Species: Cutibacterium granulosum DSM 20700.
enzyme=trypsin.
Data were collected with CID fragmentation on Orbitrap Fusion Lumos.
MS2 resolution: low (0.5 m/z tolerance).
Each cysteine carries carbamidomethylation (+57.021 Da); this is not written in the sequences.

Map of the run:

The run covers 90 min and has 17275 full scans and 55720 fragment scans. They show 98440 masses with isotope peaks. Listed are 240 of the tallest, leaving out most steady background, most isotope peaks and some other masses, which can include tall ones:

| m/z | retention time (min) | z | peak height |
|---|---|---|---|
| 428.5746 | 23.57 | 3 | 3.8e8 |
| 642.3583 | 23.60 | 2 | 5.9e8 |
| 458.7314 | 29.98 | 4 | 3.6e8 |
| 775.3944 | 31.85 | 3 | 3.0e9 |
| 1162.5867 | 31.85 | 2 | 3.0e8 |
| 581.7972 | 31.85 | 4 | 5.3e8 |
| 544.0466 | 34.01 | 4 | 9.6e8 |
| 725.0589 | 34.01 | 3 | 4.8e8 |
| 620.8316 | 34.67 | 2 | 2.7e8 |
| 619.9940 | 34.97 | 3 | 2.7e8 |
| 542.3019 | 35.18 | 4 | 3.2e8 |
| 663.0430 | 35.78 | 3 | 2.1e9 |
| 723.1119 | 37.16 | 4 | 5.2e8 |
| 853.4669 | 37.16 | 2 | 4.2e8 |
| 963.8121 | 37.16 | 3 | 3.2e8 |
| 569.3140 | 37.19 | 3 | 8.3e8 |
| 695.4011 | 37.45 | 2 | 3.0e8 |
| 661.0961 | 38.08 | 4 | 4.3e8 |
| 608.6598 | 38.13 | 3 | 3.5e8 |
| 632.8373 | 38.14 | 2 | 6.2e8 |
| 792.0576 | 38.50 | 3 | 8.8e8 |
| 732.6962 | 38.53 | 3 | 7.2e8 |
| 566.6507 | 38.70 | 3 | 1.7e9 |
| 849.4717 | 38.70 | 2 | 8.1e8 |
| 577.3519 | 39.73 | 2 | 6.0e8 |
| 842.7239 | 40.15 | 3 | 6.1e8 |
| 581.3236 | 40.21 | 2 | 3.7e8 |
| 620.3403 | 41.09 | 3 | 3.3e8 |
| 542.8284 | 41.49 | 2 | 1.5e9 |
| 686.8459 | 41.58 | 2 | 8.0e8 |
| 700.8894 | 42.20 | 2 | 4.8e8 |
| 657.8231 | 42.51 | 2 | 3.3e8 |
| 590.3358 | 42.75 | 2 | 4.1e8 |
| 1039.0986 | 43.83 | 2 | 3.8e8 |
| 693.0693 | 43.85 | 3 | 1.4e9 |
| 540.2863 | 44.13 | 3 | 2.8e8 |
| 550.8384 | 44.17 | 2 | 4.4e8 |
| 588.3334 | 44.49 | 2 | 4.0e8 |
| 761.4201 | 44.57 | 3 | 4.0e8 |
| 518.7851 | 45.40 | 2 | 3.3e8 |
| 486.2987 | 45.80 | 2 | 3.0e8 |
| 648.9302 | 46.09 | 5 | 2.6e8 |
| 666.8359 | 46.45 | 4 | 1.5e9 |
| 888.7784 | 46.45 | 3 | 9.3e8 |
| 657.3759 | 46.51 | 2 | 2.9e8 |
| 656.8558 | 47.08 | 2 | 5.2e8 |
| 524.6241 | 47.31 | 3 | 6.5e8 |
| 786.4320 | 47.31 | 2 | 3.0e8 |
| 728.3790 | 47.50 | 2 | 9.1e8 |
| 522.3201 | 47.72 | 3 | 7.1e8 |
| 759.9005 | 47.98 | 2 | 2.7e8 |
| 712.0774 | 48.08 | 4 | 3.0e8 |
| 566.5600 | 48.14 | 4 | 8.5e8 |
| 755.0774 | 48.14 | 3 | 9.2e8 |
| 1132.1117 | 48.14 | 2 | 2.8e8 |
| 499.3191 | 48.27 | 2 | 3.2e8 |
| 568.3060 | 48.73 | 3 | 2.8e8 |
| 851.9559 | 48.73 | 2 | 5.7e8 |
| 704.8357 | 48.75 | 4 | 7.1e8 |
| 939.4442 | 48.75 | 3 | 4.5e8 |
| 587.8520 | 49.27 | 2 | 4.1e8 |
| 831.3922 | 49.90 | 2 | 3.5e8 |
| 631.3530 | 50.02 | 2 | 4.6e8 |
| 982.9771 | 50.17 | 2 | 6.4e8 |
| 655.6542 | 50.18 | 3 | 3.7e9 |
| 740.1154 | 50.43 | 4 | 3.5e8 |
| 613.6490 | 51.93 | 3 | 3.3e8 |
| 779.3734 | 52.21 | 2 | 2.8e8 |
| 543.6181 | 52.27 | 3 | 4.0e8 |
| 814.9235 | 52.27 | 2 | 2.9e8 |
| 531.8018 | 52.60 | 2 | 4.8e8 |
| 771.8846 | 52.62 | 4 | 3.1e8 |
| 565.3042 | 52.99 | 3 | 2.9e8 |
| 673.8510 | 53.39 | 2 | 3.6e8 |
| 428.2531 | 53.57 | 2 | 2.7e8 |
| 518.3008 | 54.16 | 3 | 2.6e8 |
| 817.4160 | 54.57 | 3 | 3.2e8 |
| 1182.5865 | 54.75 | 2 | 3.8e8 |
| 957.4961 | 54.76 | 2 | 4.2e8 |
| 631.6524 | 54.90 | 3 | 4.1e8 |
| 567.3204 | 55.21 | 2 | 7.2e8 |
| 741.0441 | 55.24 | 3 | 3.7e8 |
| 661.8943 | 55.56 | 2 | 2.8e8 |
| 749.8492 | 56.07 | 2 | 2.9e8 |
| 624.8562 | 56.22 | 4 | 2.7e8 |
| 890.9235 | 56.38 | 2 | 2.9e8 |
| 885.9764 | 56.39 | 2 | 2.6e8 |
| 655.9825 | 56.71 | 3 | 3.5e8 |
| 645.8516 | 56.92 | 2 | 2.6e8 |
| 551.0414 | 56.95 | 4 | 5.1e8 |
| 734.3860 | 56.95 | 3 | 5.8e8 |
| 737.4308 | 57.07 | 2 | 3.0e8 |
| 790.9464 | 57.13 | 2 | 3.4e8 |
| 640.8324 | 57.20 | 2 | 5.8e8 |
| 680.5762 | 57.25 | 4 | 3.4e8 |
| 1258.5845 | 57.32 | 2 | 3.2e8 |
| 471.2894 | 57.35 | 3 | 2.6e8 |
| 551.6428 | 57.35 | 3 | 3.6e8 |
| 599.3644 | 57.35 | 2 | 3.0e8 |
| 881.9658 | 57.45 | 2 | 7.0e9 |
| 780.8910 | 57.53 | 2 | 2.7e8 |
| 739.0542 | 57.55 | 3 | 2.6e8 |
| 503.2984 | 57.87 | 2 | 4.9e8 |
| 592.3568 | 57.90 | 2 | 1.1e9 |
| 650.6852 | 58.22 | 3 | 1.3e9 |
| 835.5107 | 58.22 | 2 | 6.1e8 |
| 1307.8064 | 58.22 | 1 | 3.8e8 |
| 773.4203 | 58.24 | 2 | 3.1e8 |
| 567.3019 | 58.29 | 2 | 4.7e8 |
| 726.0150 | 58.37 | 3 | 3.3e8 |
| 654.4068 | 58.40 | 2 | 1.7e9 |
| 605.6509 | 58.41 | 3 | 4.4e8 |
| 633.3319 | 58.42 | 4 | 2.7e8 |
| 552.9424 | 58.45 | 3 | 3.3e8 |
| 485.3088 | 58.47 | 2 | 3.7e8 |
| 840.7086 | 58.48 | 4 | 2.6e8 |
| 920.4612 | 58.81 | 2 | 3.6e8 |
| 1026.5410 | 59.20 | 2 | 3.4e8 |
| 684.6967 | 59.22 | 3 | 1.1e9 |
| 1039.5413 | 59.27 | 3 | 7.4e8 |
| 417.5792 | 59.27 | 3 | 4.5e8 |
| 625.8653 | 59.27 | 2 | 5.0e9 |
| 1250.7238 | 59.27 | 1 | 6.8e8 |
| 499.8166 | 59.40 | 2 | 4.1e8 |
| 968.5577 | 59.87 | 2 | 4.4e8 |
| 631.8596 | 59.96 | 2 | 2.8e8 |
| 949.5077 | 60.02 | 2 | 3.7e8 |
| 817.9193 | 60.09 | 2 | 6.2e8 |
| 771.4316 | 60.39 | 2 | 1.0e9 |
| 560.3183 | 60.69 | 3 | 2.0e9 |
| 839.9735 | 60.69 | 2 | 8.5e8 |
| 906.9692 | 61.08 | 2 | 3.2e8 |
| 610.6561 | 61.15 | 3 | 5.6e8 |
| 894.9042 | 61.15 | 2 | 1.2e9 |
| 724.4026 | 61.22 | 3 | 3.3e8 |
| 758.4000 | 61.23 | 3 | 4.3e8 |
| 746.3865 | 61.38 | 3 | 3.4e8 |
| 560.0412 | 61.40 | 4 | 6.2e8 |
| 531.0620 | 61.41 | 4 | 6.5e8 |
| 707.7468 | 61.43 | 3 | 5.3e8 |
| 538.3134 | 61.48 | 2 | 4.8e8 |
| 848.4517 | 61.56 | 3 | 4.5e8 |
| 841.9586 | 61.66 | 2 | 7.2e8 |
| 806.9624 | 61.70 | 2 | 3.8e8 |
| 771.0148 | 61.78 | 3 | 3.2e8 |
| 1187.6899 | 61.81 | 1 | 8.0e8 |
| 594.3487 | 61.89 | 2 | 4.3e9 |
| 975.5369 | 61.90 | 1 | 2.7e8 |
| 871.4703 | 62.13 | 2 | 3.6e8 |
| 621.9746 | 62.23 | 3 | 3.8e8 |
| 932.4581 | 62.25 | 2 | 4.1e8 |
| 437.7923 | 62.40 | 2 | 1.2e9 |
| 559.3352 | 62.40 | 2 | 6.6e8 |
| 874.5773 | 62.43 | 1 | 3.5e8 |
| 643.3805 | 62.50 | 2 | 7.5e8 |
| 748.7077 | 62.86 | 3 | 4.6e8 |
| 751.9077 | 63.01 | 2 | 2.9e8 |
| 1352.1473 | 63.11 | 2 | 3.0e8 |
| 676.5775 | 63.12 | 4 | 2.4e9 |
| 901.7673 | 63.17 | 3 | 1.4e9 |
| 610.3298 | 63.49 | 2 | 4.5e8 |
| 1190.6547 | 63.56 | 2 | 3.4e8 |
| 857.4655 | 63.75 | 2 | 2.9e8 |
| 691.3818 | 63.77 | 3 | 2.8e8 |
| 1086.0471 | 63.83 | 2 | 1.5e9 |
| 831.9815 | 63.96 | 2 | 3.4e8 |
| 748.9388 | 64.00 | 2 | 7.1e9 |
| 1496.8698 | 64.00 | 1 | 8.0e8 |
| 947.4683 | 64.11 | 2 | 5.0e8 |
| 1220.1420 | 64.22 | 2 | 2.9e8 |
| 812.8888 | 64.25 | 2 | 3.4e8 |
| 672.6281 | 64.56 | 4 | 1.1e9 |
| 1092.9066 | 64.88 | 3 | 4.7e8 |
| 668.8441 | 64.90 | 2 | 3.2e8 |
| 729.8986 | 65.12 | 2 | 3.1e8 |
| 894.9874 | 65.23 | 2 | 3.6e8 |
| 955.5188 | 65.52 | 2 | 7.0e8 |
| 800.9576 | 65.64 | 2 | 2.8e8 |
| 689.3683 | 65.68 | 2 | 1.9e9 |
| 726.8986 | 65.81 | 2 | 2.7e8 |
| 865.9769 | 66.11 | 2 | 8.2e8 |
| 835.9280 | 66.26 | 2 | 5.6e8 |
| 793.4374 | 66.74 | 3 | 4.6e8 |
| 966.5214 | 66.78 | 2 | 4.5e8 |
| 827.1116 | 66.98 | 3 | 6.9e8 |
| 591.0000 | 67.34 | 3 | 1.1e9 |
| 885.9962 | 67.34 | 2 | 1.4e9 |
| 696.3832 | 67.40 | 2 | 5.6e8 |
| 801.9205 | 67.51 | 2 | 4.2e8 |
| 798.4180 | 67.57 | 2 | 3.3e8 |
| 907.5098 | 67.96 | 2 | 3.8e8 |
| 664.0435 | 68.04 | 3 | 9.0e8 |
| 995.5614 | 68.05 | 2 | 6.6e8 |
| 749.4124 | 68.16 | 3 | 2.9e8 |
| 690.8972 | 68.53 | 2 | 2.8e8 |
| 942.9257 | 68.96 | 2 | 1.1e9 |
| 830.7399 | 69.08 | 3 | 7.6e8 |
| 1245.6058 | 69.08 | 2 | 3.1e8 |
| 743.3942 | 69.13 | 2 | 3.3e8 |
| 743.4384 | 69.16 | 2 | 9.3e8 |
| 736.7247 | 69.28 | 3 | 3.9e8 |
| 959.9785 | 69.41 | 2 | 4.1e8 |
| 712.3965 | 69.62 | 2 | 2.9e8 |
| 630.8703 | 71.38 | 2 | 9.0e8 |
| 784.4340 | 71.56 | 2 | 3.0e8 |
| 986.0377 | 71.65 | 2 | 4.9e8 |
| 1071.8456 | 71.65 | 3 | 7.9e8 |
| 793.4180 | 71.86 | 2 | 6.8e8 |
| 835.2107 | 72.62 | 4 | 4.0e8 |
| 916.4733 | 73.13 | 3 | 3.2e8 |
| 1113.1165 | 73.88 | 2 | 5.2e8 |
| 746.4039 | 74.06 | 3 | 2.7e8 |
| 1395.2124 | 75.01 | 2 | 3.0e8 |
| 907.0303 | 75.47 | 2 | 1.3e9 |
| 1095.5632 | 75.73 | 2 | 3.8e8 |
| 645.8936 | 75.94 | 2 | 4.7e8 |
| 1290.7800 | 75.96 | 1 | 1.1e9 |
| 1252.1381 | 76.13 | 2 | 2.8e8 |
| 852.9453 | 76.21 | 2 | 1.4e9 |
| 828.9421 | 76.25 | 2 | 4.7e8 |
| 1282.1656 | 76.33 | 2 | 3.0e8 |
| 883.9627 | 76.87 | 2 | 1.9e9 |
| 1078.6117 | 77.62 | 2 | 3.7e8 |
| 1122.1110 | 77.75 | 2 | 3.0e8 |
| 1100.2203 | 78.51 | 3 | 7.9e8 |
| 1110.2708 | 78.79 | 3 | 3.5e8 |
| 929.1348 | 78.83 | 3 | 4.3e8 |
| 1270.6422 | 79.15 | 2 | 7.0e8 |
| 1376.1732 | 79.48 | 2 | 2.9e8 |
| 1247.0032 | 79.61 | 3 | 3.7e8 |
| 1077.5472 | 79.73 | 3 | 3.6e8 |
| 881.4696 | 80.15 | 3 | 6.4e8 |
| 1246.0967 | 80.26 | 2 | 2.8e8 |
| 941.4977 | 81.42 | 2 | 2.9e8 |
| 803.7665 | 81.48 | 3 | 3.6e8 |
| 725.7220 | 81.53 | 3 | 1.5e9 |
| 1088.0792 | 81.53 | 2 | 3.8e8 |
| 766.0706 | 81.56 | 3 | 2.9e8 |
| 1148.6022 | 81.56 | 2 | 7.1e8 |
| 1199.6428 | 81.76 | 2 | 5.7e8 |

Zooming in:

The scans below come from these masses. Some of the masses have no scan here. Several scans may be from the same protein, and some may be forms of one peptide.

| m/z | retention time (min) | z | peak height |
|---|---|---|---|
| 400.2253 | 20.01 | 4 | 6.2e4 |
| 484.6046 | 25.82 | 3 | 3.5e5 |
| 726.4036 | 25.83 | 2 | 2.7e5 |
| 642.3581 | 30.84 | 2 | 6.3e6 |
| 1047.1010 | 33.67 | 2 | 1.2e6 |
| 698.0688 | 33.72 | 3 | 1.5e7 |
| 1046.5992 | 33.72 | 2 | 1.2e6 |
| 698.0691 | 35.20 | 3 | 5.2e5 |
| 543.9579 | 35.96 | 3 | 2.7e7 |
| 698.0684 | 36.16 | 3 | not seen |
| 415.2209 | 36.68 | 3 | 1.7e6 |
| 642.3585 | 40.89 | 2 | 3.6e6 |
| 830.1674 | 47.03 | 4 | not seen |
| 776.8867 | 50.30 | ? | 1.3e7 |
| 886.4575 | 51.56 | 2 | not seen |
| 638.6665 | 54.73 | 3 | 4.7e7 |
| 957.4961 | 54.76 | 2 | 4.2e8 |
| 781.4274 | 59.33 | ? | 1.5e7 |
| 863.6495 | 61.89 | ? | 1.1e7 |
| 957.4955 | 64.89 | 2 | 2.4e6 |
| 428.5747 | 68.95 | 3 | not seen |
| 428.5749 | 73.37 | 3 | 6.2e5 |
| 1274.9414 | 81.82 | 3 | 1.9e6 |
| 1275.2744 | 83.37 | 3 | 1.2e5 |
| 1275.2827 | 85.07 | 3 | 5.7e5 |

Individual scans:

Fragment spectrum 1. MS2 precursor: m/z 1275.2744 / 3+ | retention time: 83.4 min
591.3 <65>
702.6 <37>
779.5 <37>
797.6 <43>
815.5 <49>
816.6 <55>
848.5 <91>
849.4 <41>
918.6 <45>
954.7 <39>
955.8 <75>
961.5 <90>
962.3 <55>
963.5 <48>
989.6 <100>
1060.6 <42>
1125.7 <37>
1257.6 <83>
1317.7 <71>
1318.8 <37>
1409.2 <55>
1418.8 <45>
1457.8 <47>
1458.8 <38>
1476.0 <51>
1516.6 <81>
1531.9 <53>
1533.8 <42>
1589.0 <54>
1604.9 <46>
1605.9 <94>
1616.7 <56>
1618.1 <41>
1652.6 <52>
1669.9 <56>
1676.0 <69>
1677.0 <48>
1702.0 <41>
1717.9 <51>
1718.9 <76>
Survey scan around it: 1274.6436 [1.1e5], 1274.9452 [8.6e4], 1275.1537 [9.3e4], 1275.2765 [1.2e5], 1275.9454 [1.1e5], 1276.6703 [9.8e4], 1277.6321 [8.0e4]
Top hit: SVLGIMTLGASSGDSVTVAGDDEEDVNTIADLVASDLDA picked at isotope +1
Probability correct: 60%
Source protein: Phosphocarrier protein HPr (L860_08830, A0A9X5R365), if the peptide is right
Ions assigned: y6 591.3 | b8 815.5 | y9 918.6 | y10 989.6 | y13 1317.7 | y13 M+1 1318.8 | b16-H2O 1457.8 | b16-H2O M+1 1458.8 | y15 1531.9 | b33²⁺ 1616.7 | b34²⁺ 1652.6 | b18 1676.0 | b18 M+1 1677.0

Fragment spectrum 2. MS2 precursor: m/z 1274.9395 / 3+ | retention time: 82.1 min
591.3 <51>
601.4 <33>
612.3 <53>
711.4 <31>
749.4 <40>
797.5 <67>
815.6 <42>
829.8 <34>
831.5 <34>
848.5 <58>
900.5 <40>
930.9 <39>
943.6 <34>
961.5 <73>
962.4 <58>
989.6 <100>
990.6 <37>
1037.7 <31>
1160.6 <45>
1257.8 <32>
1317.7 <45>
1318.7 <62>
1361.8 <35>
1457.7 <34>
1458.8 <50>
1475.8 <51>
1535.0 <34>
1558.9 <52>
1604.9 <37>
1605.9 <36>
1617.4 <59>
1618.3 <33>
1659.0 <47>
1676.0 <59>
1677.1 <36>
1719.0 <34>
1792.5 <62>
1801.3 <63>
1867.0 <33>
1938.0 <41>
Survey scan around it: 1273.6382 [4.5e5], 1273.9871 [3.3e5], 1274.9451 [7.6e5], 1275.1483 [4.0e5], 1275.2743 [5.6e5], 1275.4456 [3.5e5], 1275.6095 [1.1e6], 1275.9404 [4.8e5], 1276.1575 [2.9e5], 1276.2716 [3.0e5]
Top hit: SVLGIMTLGASSGDSVTVAGDDEEDVNTIADLVASDLDA
Probability correct: 60%
Source protein: Phosphocarrier protein HPr (L860_08830, A0A9X5R365), if the peptide is right
Ions assigned: y6 591.3 | b6 601.4 | b8-H2O 797.5 | b8 815.6 | b10 943.6 | y10 989.6 | y10 M+1 990.6 | y13 1317.7 | b16 1475.8 | b18 1676.0 | b18 M+1 1677.1

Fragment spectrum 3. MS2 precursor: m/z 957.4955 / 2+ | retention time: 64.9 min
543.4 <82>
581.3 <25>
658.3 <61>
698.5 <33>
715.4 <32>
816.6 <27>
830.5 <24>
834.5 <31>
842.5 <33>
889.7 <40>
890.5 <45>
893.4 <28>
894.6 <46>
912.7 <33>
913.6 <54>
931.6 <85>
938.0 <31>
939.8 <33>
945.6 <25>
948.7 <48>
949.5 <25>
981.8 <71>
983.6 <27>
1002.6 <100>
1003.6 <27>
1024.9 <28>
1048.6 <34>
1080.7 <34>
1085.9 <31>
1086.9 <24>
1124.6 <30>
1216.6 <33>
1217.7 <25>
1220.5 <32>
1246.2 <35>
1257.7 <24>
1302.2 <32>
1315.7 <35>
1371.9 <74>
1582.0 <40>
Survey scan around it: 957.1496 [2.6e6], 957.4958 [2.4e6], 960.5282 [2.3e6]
Top hit: AAQLGSAVTLATDGDPIDAK
Probability correct: 90%
Source protein: Phosphocarrier protein HPr (L860_08830, A0A9X5R365)
Ions assigned: y5 543.4 | b7-H2O 581.3 | y6 658.3 | b8 698.5 | y7 715.4 | y8 830.5 | b10-H2O 894.6 | b10 912.7 | y9 931.6 | precursor-H2O²⁺ 948.7 | b11 983.6 | y10 1002.6 | y10 M+1 1003.6 | y12 1216.6 | y12 M+1 1217.7 | y13 1315.7 | b15 1371.9 | b17 1582.0

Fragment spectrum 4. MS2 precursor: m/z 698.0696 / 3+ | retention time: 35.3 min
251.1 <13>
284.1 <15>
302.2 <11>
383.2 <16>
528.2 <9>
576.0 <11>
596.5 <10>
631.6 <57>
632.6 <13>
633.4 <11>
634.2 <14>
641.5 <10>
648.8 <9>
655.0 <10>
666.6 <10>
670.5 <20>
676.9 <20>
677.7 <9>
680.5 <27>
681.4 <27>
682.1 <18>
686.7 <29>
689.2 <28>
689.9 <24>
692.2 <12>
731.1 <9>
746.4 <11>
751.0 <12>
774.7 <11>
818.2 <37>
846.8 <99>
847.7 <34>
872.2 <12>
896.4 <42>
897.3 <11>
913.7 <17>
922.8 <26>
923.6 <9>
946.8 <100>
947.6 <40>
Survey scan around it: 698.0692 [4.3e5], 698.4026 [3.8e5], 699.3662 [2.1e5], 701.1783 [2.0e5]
Top hit: TVTVGSSVGLHARPAAIISQK
Probability correct: 99%
Source protein: Phosphocarrier protein HPr (L860_08830, A0A9X5R365)
Ions assigned: b3-H2O 284.1 | b3 302.2 | b4-H2O 383.2 | y10²⁺ 528.2 | y11²⁺ 596.5 | y19³⁺ 631.6 | y6-H2O 641.5 | y13²⁺ 681.4 | b14²⁺ 682.1 | precursor-H2O³⁺ 692.2 | y14²⁺ 731.1 | y15²⁺ 774.7 | y16²⁺ 818.2 | y17²⁺ 846.8 | y18²⁺ 896.4 | y19²⁺ 946.8

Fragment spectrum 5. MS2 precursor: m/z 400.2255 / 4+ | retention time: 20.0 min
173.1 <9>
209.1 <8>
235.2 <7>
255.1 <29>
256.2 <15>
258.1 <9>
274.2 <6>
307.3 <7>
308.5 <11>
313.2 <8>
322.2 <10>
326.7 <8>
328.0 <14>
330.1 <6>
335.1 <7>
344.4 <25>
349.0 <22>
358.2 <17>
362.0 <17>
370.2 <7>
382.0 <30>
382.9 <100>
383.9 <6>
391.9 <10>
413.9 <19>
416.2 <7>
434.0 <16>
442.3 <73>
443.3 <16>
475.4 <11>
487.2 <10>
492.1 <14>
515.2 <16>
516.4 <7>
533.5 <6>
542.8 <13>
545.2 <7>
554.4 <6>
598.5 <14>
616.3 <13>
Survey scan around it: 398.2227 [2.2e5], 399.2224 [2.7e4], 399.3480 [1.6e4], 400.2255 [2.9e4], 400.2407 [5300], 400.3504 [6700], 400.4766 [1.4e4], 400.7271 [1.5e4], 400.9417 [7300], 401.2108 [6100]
Top hit: ASRTVTVGSSVGLHAR
Probability correct: 99%
Source protein: Phosphocarrier protein HPr (L860_08830, A0A9X5R365)
Ions assigned: b5²⁺ 258.1 | y6²⁺ 326.7 | b7²⁺ 358.2 | y11³⁺ 362.0 | y7²⁺ 370.2 | y3 382.9 | y3 M+1 383.9 | y8²⁺ 413.9 | b4 416.2 | y9²⁺ 442.3 | y10²⁺ 492.1 | b5 515.2 | b5 M+1 516.4 | b6 616.3

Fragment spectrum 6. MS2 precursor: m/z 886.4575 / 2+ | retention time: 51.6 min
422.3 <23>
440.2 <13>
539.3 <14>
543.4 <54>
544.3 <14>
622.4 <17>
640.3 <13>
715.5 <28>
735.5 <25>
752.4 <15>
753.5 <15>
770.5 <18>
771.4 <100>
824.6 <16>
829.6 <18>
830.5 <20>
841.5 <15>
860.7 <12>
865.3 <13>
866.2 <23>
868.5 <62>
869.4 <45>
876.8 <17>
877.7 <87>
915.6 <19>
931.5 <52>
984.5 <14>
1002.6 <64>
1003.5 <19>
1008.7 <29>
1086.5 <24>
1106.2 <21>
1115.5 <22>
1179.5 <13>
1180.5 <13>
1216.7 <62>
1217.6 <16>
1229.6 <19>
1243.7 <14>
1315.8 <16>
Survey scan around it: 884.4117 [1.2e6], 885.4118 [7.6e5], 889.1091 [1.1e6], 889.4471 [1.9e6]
Relative to scan 3, the neutral mass is about 142.08 Da lighter. The peaks in common include scan 3's y5, y7, y8, y9, y10, y12 and y13. Moved by the same mass: that scan's b10 to 770.5 (b8 here), b11 to 841.5 (b9 here), b15 to 1229.6 (b13 here).
Top hit: QLGSAVTLATDGDPIDAK
Probability correct: 90%
Source protein: Phosphocarrier protein HPr (L860_08830, A0A9X5R365)
Ions assigned: b5-NH3 440.2 | b6-NH3 539.3 | y5 543.4 | y5 M+1 544.3 | y7 715.5 | b8-H2O 752.4 | b8-NH3 753.5 | b8 770.5 | b9-NH3 824.6 | y8 830.5 | b9 841.5 | precursor-H2O²⁺ 877.7 | y9 931.5 | y10-H2O 984.5 | y10 1002.6 | y10 M+1 1003.5 | y11 1115.5 | y12 1216.7 | y12 M+1 1217.6 | b13 1229.6 | y13 1315.8

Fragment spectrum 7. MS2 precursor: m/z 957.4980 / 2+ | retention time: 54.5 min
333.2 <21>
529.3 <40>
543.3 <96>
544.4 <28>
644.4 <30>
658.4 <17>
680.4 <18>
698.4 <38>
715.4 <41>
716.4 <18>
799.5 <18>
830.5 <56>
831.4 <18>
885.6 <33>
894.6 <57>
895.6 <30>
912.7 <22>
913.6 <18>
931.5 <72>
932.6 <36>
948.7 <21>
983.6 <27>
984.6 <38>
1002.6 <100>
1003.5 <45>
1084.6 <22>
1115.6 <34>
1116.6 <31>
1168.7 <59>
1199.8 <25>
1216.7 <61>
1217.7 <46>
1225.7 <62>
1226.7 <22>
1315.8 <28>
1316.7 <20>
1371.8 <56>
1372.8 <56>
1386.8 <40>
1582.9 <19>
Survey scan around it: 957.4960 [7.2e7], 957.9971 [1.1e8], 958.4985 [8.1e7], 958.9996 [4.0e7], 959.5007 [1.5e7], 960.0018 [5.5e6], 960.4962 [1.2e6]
Same precursor as scan 3, but 10 min earlier. The peaks in common include that scan's y5, y6, y7, y8, y9, y10, y12 and y13.
Top hit: AAQLGSAVTLATDGDPIDAK
Probability correct: 99%
Source protein: Phosphocarrier protein HPr (L860_08830, A0A9X5R365)
Ions assigned: y3 333.2 | y5 543.3 | y5 M+1 544.4 | y6 658.4 | b8-H2O 680.4 | b8 698.4 | y7 715.4 | y7 M+1 716.4 | b9 799.5 | y8 830.5 | y8 M+1 831.4 | b10-H2O 894.6 | b10-H2O M+1 895.6 | b10 912.7 | y9 931.5 | y9 M+1 932.6 | precursor-H2O²⁺ 948.7 | b11 983.6 | y10 1002.6 | y10 M+1 1003.5 | b12 1084.6 | y11 1115.6 | b13 1199.8 | y12 1216.7 | y12 M+1 1217.7 | y13 1315.8 | y13 M+1 1316.7 | b15 1371.8 | b15 M+1 1372.8 | y14 1386.8

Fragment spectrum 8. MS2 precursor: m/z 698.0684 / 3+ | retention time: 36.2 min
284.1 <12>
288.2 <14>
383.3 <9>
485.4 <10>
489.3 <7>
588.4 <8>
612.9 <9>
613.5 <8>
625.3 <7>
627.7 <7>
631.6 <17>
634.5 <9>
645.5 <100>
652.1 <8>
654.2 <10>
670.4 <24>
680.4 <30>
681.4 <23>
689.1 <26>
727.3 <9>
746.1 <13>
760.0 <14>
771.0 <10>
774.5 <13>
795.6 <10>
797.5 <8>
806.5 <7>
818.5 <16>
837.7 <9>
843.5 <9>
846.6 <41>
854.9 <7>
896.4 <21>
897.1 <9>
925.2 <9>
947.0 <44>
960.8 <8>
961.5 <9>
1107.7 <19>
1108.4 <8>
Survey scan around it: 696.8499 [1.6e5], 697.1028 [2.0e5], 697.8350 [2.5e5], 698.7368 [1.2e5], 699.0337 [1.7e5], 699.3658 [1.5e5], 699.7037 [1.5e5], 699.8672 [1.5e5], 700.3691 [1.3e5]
The same precursor as scan 4. Shared peaks include scan 4's y15²⁺, y16²⁺, y17²⁺, y18²⁺, y19²⁺ and y19³⁺.
Top hit: TVTVGSSVGLHARPAAIISQK
Probability correct: 90%
Source protein: Phosphocarrier protein HPr (L860_08830, A0A9X5R365)
Ions assigned: b3-H2O 284.1 | b4-H2O 383.3 | y5 588.4 | y19³⁺ 631.6 | y15²⁺ 774.5 | y16²⁺ 818.5 | y17²⁺ 846.6 | y18²⁺ 896.4 | y19²⁺ 947.0

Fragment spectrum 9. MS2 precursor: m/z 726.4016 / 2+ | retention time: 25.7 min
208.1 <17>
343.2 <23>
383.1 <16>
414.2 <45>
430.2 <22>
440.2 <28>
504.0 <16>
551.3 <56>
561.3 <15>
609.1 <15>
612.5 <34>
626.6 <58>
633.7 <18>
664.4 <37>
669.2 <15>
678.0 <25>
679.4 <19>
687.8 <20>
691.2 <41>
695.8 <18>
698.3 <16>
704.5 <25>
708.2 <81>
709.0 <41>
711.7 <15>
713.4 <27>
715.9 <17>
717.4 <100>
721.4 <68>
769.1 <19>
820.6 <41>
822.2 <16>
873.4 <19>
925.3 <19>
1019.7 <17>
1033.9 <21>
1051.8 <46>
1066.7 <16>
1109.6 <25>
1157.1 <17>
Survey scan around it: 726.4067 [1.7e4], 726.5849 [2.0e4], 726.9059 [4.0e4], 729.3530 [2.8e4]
Top hit: TVTVGSSVGLHARPA
Probability correct: 99%
Source protein: Phosphocarrier protein HPr (L860_08830, A0A9X5R365)
Ions assigned: y3 343.2 | y4 414.2 | b5-H2O 440.2 | y5 551.3 | y13²⁺ 626.6 | y6 664.4 | b8-H2O 713.4 | precursor-H2O²⁺ 717.4 | y7 721.4 | y8 820.6 | y11 1051.8 | b12 1109.6

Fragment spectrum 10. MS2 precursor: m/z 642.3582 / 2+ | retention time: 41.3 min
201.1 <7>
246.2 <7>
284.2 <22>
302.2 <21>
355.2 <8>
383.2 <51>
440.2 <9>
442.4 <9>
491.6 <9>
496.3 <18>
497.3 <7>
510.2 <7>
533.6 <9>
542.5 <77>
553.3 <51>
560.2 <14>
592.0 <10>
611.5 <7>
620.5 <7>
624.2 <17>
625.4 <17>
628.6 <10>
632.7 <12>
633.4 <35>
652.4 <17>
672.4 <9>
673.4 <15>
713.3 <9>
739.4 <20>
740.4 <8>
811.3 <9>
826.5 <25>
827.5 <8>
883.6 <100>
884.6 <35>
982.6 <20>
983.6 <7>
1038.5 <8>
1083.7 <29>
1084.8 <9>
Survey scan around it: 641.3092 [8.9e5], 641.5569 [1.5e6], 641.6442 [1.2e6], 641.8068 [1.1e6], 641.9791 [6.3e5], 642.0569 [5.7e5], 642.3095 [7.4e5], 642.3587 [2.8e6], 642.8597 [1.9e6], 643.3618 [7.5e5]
Relative to scan 9, the neutral mass is about 168.09 Da lighter. Shifted by that mass: scan 9's y4 to 246.2 (y2 here), y5 to 383.2 (y3 here), y6 to 496.3 (y4 here), y7 to 553.3 (y5 here), y8 to 652.4 (y6 here).
Top hit: TVTVGSSVGLHAR
Probability correct: 99%
Source protein: Phosphocarrier protein HPr (L860_08830, A0A9X5R365)
Ions assigned: b2 201.1 | y2 246.2 | b3-H2O 284.2 | b3 302.2 | y3 383.2 | b5-H2O 440.2 | y9²⁺ 442.4 | y4 496.3 | y4 M+1 497.3 | y11-H2O²⁺ 533.6 | y11²⁺ 542.5 | y5 553.3 | y12²⁺ 592.0 | precursor-H2O²⁺ 633.4 | y6 652.4 | b8-H2O 713.3 | y7 739.4 | y7 M+1 740.4 | y8 826.5 | y8 M+1 827.5 | y9 883.6 | y9 M+1 884.6 | y10 982.6 | y10 M+1 983.6 | b11 1038.5 | y11 1083.7 | y11 M+1 1084.8

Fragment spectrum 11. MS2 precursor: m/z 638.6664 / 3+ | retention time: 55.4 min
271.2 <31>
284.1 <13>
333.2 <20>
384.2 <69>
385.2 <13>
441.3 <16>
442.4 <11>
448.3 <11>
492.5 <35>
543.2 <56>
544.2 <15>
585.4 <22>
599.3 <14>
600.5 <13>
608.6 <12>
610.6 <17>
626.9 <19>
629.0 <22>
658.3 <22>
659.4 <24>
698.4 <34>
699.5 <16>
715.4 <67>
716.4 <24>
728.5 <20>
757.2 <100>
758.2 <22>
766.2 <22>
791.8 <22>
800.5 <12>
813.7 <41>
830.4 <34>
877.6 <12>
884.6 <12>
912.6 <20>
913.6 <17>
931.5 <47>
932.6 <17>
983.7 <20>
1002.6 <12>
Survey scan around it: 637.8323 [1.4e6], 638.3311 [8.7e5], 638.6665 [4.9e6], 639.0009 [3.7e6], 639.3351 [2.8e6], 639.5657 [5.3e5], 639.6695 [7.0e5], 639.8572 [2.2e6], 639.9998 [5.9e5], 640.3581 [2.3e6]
The same neutral mass as scan 3, in a different charge state, but 10 min earlier. Recurring here: scan 3's b8, b10, b11, y6, y7, y8, y9 and y10.
Top hit: AAQLGSAVTLATDGDPIDAK
Probability correct: 99%
Source protein: Phosphocarrier protein HPr (L860_08830, A0A9X5R365)
Ions assigned: b3 271.2 | y3 333.2 | b4 384.2 | b4 M+1 385.2 | b5 441.3 | b11²⁺ 492.5 | y5 or b12²⁺ 543.2 | b7 599.3 | b14²⁺ 629.0 | y6 658.3 | b8 698.4 | b8 M+1 699.5 | y7 715.4 | y7 M+1 716.4 | y15-H2O²⁺ 728.5 | y16²⁺ 766.2 | b17²⁺ 791.8 | y8 830.4 | y18-H2O²⁺ 877.6 | b19²⁺ 884.6 | b10 912.6 | y9 931.5 | y9 M+1 932.6 | b11 983.7 | y10 1002.6

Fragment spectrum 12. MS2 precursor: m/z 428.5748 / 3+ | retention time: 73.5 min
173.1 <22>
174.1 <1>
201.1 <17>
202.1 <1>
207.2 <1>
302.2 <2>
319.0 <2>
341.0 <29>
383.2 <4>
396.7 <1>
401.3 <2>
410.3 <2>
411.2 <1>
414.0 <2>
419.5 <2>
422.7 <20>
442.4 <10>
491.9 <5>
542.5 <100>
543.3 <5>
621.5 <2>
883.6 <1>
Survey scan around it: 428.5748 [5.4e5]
Same neutral mass as scan 10, at another charge, but 32 min later. Shared peaks include that scan's b2, b3 and y11²⁺.
Top hit: TVTVGSSVGLHAR
Probability correct: 90%
Source protein: Phosphocarrier protein HPr (L860_08830, A0A9X5R365)
Ions assigned: a2 173.1 | b2 201.1 | b3 302.2 | b4 401.3 | precursor-H2O³⁺ 422.7 | y9²⁺ or b10-H2O²⁺ 442.4 | y10²⁺ 491.9 | y11²⁺ 542.5

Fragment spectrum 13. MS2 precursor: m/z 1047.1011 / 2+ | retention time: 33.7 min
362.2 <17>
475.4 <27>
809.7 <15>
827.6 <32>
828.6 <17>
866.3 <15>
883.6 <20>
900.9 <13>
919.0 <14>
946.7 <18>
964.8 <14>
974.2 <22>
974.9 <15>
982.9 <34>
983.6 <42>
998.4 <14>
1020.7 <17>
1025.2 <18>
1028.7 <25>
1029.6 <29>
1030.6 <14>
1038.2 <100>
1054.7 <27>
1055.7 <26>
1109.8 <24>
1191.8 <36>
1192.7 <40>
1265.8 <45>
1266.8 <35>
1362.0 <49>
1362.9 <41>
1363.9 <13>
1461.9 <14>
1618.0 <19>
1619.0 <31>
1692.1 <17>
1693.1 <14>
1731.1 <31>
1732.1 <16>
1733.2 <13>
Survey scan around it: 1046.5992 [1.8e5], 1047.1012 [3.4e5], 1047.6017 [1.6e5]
Top hit: TVTVGSSVGLHARPAAIISQK picked at isotope +1
Probability correct: 98%
Source protein: Phosphocarrier protein HPr (L860_08830, A0A9X5R365)
Ions assigned: y3 362.2 | y4 475.4 | y8 827.6 | y8 M+1 828.6 | b18²⁺ 866.3 | b10-H2O 883.6 | y19²⁺ 946.7 | y9 983.6 | b11-H2O 1020.7 | y10 1054.7 | b12 1109.8 | y11 1191.8 | b13 1265.8 | b13 M+1 1266.8 | y13 1362.0 | b17 1618.0 | y17 1692.1 | y17 M+1 1693.1 | b18 1731.1 | b18 M+1 1732.1

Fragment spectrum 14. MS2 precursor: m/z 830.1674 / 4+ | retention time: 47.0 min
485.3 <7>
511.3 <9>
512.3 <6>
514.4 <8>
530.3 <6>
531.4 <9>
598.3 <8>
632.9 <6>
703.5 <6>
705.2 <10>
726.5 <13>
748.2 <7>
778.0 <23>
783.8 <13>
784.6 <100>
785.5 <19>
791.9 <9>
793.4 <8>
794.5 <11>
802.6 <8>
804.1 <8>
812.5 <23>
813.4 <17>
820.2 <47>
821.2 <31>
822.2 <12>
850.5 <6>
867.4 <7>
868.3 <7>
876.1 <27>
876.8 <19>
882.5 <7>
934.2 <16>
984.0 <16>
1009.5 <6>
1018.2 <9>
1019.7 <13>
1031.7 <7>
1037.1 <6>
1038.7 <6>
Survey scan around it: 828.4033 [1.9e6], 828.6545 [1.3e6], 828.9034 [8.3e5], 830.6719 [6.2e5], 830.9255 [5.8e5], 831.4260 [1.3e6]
Top hit: GKPLDNPQQDTSAVDLAPASGVNYSGHLPGGVR
Probability correct: 90%
Source protein: Uncharacterized protein (H641_04393, U1GJL0)
Ions assigned: y5 485.3 | b5 511.3 | y6 598.3 | b14²⁺ 726.5 | b15²⁺ 783.8 | y16²⁺ 784.6 | y17²⁺ 820.2 | b8 850.5 | b17²⁺ 876.1 | y18²⁺ 876.8 | y19²⁺ 934.2 | y20²⁺ 984.0

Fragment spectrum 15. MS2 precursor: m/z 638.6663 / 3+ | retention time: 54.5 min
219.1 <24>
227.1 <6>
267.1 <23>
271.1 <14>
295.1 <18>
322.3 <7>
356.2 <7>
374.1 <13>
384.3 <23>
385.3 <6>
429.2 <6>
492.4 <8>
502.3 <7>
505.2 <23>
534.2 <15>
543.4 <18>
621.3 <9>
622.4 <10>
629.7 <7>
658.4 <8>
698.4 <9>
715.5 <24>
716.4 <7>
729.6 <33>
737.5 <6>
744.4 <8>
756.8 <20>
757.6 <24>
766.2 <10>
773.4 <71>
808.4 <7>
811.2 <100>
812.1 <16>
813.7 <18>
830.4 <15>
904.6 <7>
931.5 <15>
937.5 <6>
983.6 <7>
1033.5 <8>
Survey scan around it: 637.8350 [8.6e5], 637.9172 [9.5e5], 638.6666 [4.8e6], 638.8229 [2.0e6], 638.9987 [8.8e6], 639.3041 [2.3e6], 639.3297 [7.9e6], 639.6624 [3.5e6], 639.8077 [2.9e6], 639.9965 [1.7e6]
The same precursor as scan 11. Shared peaks include scan 11's b8, b11, b11²⁺, y6, y7, y8, y9 and y16²⁺.
Top hit: AAQLGSAVTLATDGDPIDAK
Probability correct: 90%
Source protein: Phosphocarrier protein HPr (L860_08830, A0A9X5R365)
Ions assigned: b3 271.1 | a4 356.2 | b4 384.3 | b4 M+1 385.3 | y4-NH3 429.2 | b11²⁺ 492.4 | y5 543.4 | y6 658.4 | b8 698.4 | y7 715.5 | y7 M+1 716.4 | y15²⁺ 737.5 | y16²⁺ 766.2 | y17-H2O²⁺ 813.7 | y8 830.4 | y9 931.5 | b11 983.6

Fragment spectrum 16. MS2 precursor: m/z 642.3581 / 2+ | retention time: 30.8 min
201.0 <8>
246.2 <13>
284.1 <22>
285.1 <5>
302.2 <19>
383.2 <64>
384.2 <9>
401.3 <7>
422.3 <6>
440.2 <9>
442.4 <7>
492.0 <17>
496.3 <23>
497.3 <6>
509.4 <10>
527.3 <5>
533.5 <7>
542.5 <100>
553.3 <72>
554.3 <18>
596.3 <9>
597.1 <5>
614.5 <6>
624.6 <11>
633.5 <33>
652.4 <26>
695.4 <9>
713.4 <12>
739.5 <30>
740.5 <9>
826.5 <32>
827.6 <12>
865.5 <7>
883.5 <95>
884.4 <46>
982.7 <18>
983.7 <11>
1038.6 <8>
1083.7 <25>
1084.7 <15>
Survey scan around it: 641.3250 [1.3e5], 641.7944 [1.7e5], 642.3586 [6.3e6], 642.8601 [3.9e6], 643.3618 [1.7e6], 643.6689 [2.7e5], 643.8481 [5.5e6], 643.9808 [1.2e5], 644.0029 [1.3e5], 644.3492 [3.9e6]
The same precursor as scan 10, but 10 min earlier. The peaks in common include that scan's y6, y7, y8, y9, y9²⁺, y10, y11 and y11²⁺.
Top hit: TVTVGSSVGLHAR
Probability correct: 99%
Source protein: Phosphocarrier protein HPr (L860_08830, A0A9X5R365)
Ions assigned: b2 201.0 | y2 246.2 | b3-H2O 284.1 | b3 302.2 | y3 383.2 | y3 M+1 384.2 | b4 401.3 | b5-H2O 440.2 | y9²⁺ 442.4 | y10²⁺ 492.0 | y4 496.3 | y4 M+1 497.3 | b6-H2O 527.3 | y11-H2O²⁺ 533.5 | y11²⁺ 542.5 | y5 553.3 | y5 M+1 554.3 | b7-H2O 614.5 | precursor-H2O²⁺ 633.5 | y6 652.4 | b8-H2O 713.4 | y7 739.5 | y7 M+1 740.5 | y8 826.5 | y8 M+1 827.6 | y9-H2O 865.5 | y9 883.5 | y9 M+1 884.4 | y10 982.7 | y10 M+1 983.7 | b11 1038.6 | y11 1083.7 | y11 M+1 1084.7

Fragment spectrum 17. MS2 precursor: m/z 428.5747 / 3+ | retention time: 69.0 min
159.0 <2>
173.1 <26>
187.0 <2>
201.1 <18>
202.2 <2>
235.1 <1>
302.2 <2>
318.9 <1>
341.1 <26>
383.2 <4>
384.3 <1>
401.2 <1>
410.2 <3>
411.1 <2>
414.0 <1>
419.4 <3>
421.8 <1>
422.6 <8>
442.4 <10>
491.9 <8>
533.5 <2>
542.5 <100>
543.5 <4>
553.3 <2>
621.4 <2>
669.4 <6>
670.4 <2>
The same precursor as scan 12, but 5 min earlier. Recurring here: scan 12's b2, b3, b4, y10²⁺ and y11²⁺.
Top hit: TVTVGSSVGLHAR
Probability correct: 99%
Source protein: Phosphocarrier protein HPr (L860_08830, A0A9X5R365)
Ions assigned: a2 173.1 | b2 201.1 | b3 302.2 | b4 401.2 | precursor-H2O³⁺ 422.6 | y9²⁺ or b10-H2O²⁺ 442.4 | y10²⁺ 491.9 | y11-H2O²⁺ 533.5 | y11²⁺ 542.5 | y5 553.3

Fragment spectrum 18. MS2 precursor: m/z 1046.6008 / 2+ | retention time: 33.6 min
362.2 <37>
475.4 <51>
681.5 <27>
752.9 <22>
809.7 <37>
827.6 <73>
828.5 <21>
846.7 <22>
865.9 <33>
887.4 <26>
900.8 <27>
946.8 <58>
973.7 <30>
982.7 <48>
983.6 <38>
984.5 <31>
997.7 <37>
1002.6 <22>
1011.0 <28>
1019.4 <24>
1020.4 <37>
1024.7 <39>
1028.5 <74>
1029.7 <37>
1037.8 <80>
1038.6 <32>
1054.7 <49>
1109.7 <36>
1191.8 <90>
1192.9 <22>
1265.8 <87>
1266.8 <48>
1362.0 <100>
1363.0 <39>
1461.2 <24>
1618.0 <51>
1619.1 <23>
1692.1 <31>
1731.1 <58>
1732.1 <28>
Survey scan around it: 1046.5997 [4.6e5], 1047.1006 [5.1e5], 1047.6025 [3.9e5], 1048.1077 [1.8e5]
Same neutral mass as scan 4, at another charge, but 2 min earlier. Recurring here: that scan's y13²⁺, y17²⁺ and y19²⁺.
Top hit: TVTVGSSVGLHARPAAIISQK
Probability correct: 99%
Source protein: Phosphocarrier protein HPr (L860_08830, A0A9X5R365)
Ions assigned: y3 362.2 | y4 475.4 | y13²⁺ 681.5 | b16²⁺ 752.9 | b17²⁺ 809.7 | y8 827.6 | y8 M+1 828.5 | y17²⁺ 846.7 | y18-H2O²⁺ 887.4 | b19-H2O²⁺ 900.8 | y19²⁺ 946.8 | b20²⁺ 973.7 | precursor-H2O²⁺ 1037.8 | y10 1054.7 | b12 1109.7 | y11 1191.8 | y11 M+1 1192.9 | b13 1265.8 | b13 M+1 1266.8 | y13 1362.0 | y13 M+1 1363.0 | b17 1618.0 | b17 M+1 1619.1 | y17 1692.1 | b18 1731.1 | b18 M+1 1732.1

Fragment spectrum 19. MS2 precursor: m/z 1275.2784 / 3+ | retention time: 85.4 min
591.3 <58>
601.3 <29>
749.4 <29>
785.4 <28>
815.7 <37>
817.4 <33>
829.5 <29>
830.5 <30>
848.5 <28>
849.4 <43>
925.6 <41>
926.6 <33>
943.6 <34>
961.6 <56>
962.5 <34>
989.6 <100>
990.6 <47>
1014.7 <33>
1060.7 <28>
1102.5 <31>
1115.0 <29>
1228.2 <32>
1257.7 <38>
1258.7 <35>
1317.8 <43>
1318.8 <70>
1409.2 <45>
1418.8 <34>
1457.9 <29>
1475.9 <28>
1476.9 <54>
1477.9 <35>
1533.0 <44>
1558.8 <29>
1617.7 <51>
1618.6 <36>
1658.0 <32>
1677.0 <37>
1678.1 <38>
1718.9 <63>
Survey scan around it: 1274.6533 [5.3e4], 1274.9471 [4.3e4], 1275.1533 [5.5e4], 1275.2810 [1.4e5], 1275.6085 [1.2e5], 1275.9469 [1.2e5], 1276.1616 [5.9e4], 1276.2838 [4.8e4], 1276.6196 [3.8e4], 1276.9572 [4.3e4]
Top hit: SVLGIMTLGASSGDSVTVAGDDEEDVNTIADLVASDLDA picked at isotope +1
Probability correct: 45%
Alternative assignments: SVLGIMTLGASSGDSVTVAGDDEEDVN[+0.9840]TIADLVASDLDA 15%
The 1 Da shift has two readings: isotope or deamidation.
Source protein: Phosphocarrier protein HPr (L860_08830, A0A9X5R365), if the peptide is right
Ions assigned under the best match: y6 591.3 | b6 601.3 | y8-H2O 785.4 | b8 815.7 | b10 943.6 | y10 989.6 | y10 M+1 990.6 | y11 1102.5 | y13 1317.8 | b16-H2O 1457.9 | b16 1475.9

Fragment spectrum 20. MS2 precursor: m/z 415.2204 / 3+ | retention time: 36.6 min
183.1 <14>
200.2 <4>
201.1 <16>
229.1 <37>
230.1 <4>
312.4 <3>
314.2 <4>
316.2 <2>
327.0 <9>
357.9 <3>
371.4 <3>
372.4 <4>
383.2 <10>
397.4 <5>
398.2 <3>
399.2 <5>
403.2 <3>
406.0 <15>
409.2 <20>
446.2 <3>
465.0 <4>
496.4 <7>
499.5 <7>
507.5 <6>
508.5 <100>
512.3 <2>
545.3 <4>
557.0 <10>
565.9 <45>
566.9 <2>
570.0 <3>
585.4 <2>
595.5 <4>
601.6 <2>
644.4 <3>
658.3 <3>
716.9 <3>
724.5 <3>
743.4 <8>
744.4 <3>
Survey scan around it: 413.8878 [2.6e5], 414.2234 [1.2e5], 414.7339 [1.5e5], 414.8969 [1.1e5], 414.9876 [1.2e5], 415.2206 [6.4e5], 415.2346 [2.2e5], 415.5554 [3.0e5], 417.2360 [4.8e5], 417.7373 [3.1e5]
Top hit: LDSTISMLAHR
Probability correct: 99%
Source protein: Uncharacterized protein (H641_04393, U1GJL0)
Ions assigned: a2 201.1 | b2 229.1 | y5²⁺ 314.2 | b3 316.2 | y6²⁺ 357.9 | y3 383.2 | b4-H2O 399.2 | precursor-H2O³⁺ 409.2 | y4 496.4 | y9²⁺ 508.5 | y10-H2O²⁺ 557.0 | y10²⁺ 565.9

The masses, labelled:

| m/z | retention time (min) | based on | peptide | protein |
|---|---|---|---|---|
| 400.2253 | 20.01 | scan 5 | ASRTVTVGSSVGLHAR | Phosphocarrier protein HPr (A0A9X5R365) |
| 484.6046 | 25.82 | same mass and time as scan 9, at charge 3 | TVTVGSSVGLHARPA | Phosphocarrier protein HPr (A0A9X5R365) |
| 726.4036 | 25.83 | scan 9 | TVTVGSSVGLHARPA | Phosphocarrier protein HPr (A0A9X5R365) |
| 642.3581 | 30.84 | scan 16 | TVTVGSSVGLHAR | Phosphocarrier protein HPr (A0A9X5R365) |
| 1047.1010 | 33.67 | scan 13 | TVTVGSSVGLHARPAAIISQK picked at isotope +1 | Phosphocarrier protein HPr (A0A9X5R365) |
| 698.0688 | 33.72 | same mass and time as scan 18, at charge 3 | TVTVGSSVGLHARPAAIISQK | Phosphocarrier protein HPr (A0A9X5R365) |
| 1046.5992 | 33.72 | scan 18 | TVTVGSSVGLHARPAAIISQK | Phosphocarrier protein HPr (A0A9X5R365) |
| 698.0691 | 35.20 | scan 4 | TVTVGSSVGLHARPAAIISQK | Phosphocarrier protein HPr (A0A9X5R365) |
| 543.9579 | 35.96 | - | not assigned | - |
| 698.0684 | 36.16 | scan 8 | TVTVGSSVGLHARPAAIISQK | Phosphocarrier protein HPr (A0A9X5R365) |
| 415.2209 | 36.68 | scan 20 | LDSTISMLAHR | Uncharacterized protein (U1GJL0) |
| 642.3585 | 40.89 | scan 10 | TVTVGSSVGLHAR | Phosphocarrier protein HPr (A0A9X5R365) |
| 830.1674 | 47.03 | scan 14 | GKPLDNPQQDTSAVDLAPASGVNYSGHLPGGVR | Uncharacterized protein (U1GJL0) |
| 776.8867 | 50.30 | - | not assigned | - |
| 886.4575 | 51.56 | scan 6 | QLGSAVTLATDGDPIDAK | Phosphocarrier protein HPr (A0A9X5R365) |
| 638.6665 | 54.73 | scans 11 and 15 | AAQLGSAVTLATDGDPIDAK | Phosphocarrier protein HPr (A0A9X5R365) |
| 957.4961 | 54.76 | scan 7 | AAQLGSAVTLATDGDPIDAK | Phosphocarrier protein HPr (A0A9X5R365) |
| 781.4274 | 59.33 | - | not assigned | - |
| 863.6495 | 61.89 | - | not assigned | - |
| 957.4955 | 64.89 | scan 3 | AAQLGSAVTLATDGDPIDAK | Phosphocarrier protein HPr (A0A9X5R365) |
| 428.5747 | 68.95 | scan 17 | TVTVGSSVGLHAR | Phosphocarrier protein HPr (A0A9X5R365) |
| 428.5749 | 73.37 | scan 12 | TVTVGSSVGLHAR | Phosphocarrier protein HPr (A0A9X5R365) |
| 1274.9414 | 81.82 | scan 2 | SVLGIMTLGASSGDSVTVAGDDEEDVNTIADLVASDLDA (uncertain) | Phosphocarrier protein HPr (A0A9X5R365), if the peptide is right |
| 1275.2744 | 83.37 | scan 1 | SVLGIMTLGASSGDSVTVAGDDEEDVNTIADLVASDLDA picked at isotope +1 (uncertain) | Phosphocarrier protein HPr (A0A9X5R365), if the peptide is right |
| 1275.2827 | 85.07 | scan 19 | SVLGIMTLGASSGDSVTVAGDDEEDVNTIADLVASDLDA picked at isotope +1 (only a guess) | Phosphocarrier protein HPr (A0A9X5R365), if the peptide is right |

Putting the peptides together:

- Scans 3, 4, 5, 6, 7, 8, 9, 10, 11, 12, 13, 15, 16, 17 and 18: 6 peptides of Phosphocarrier protein HPr (L860_08830, A0A9X5R365). These scans cover residues 2-45 of its 84 residues. Scans 1, 2 and 19 may belong here too.
- Scans 14 and 20: 2 peptides of Uncharacterized protein (H641_04393, U1GJL0). These scans cover residues 314-346 and 381-391 of its 470 residues.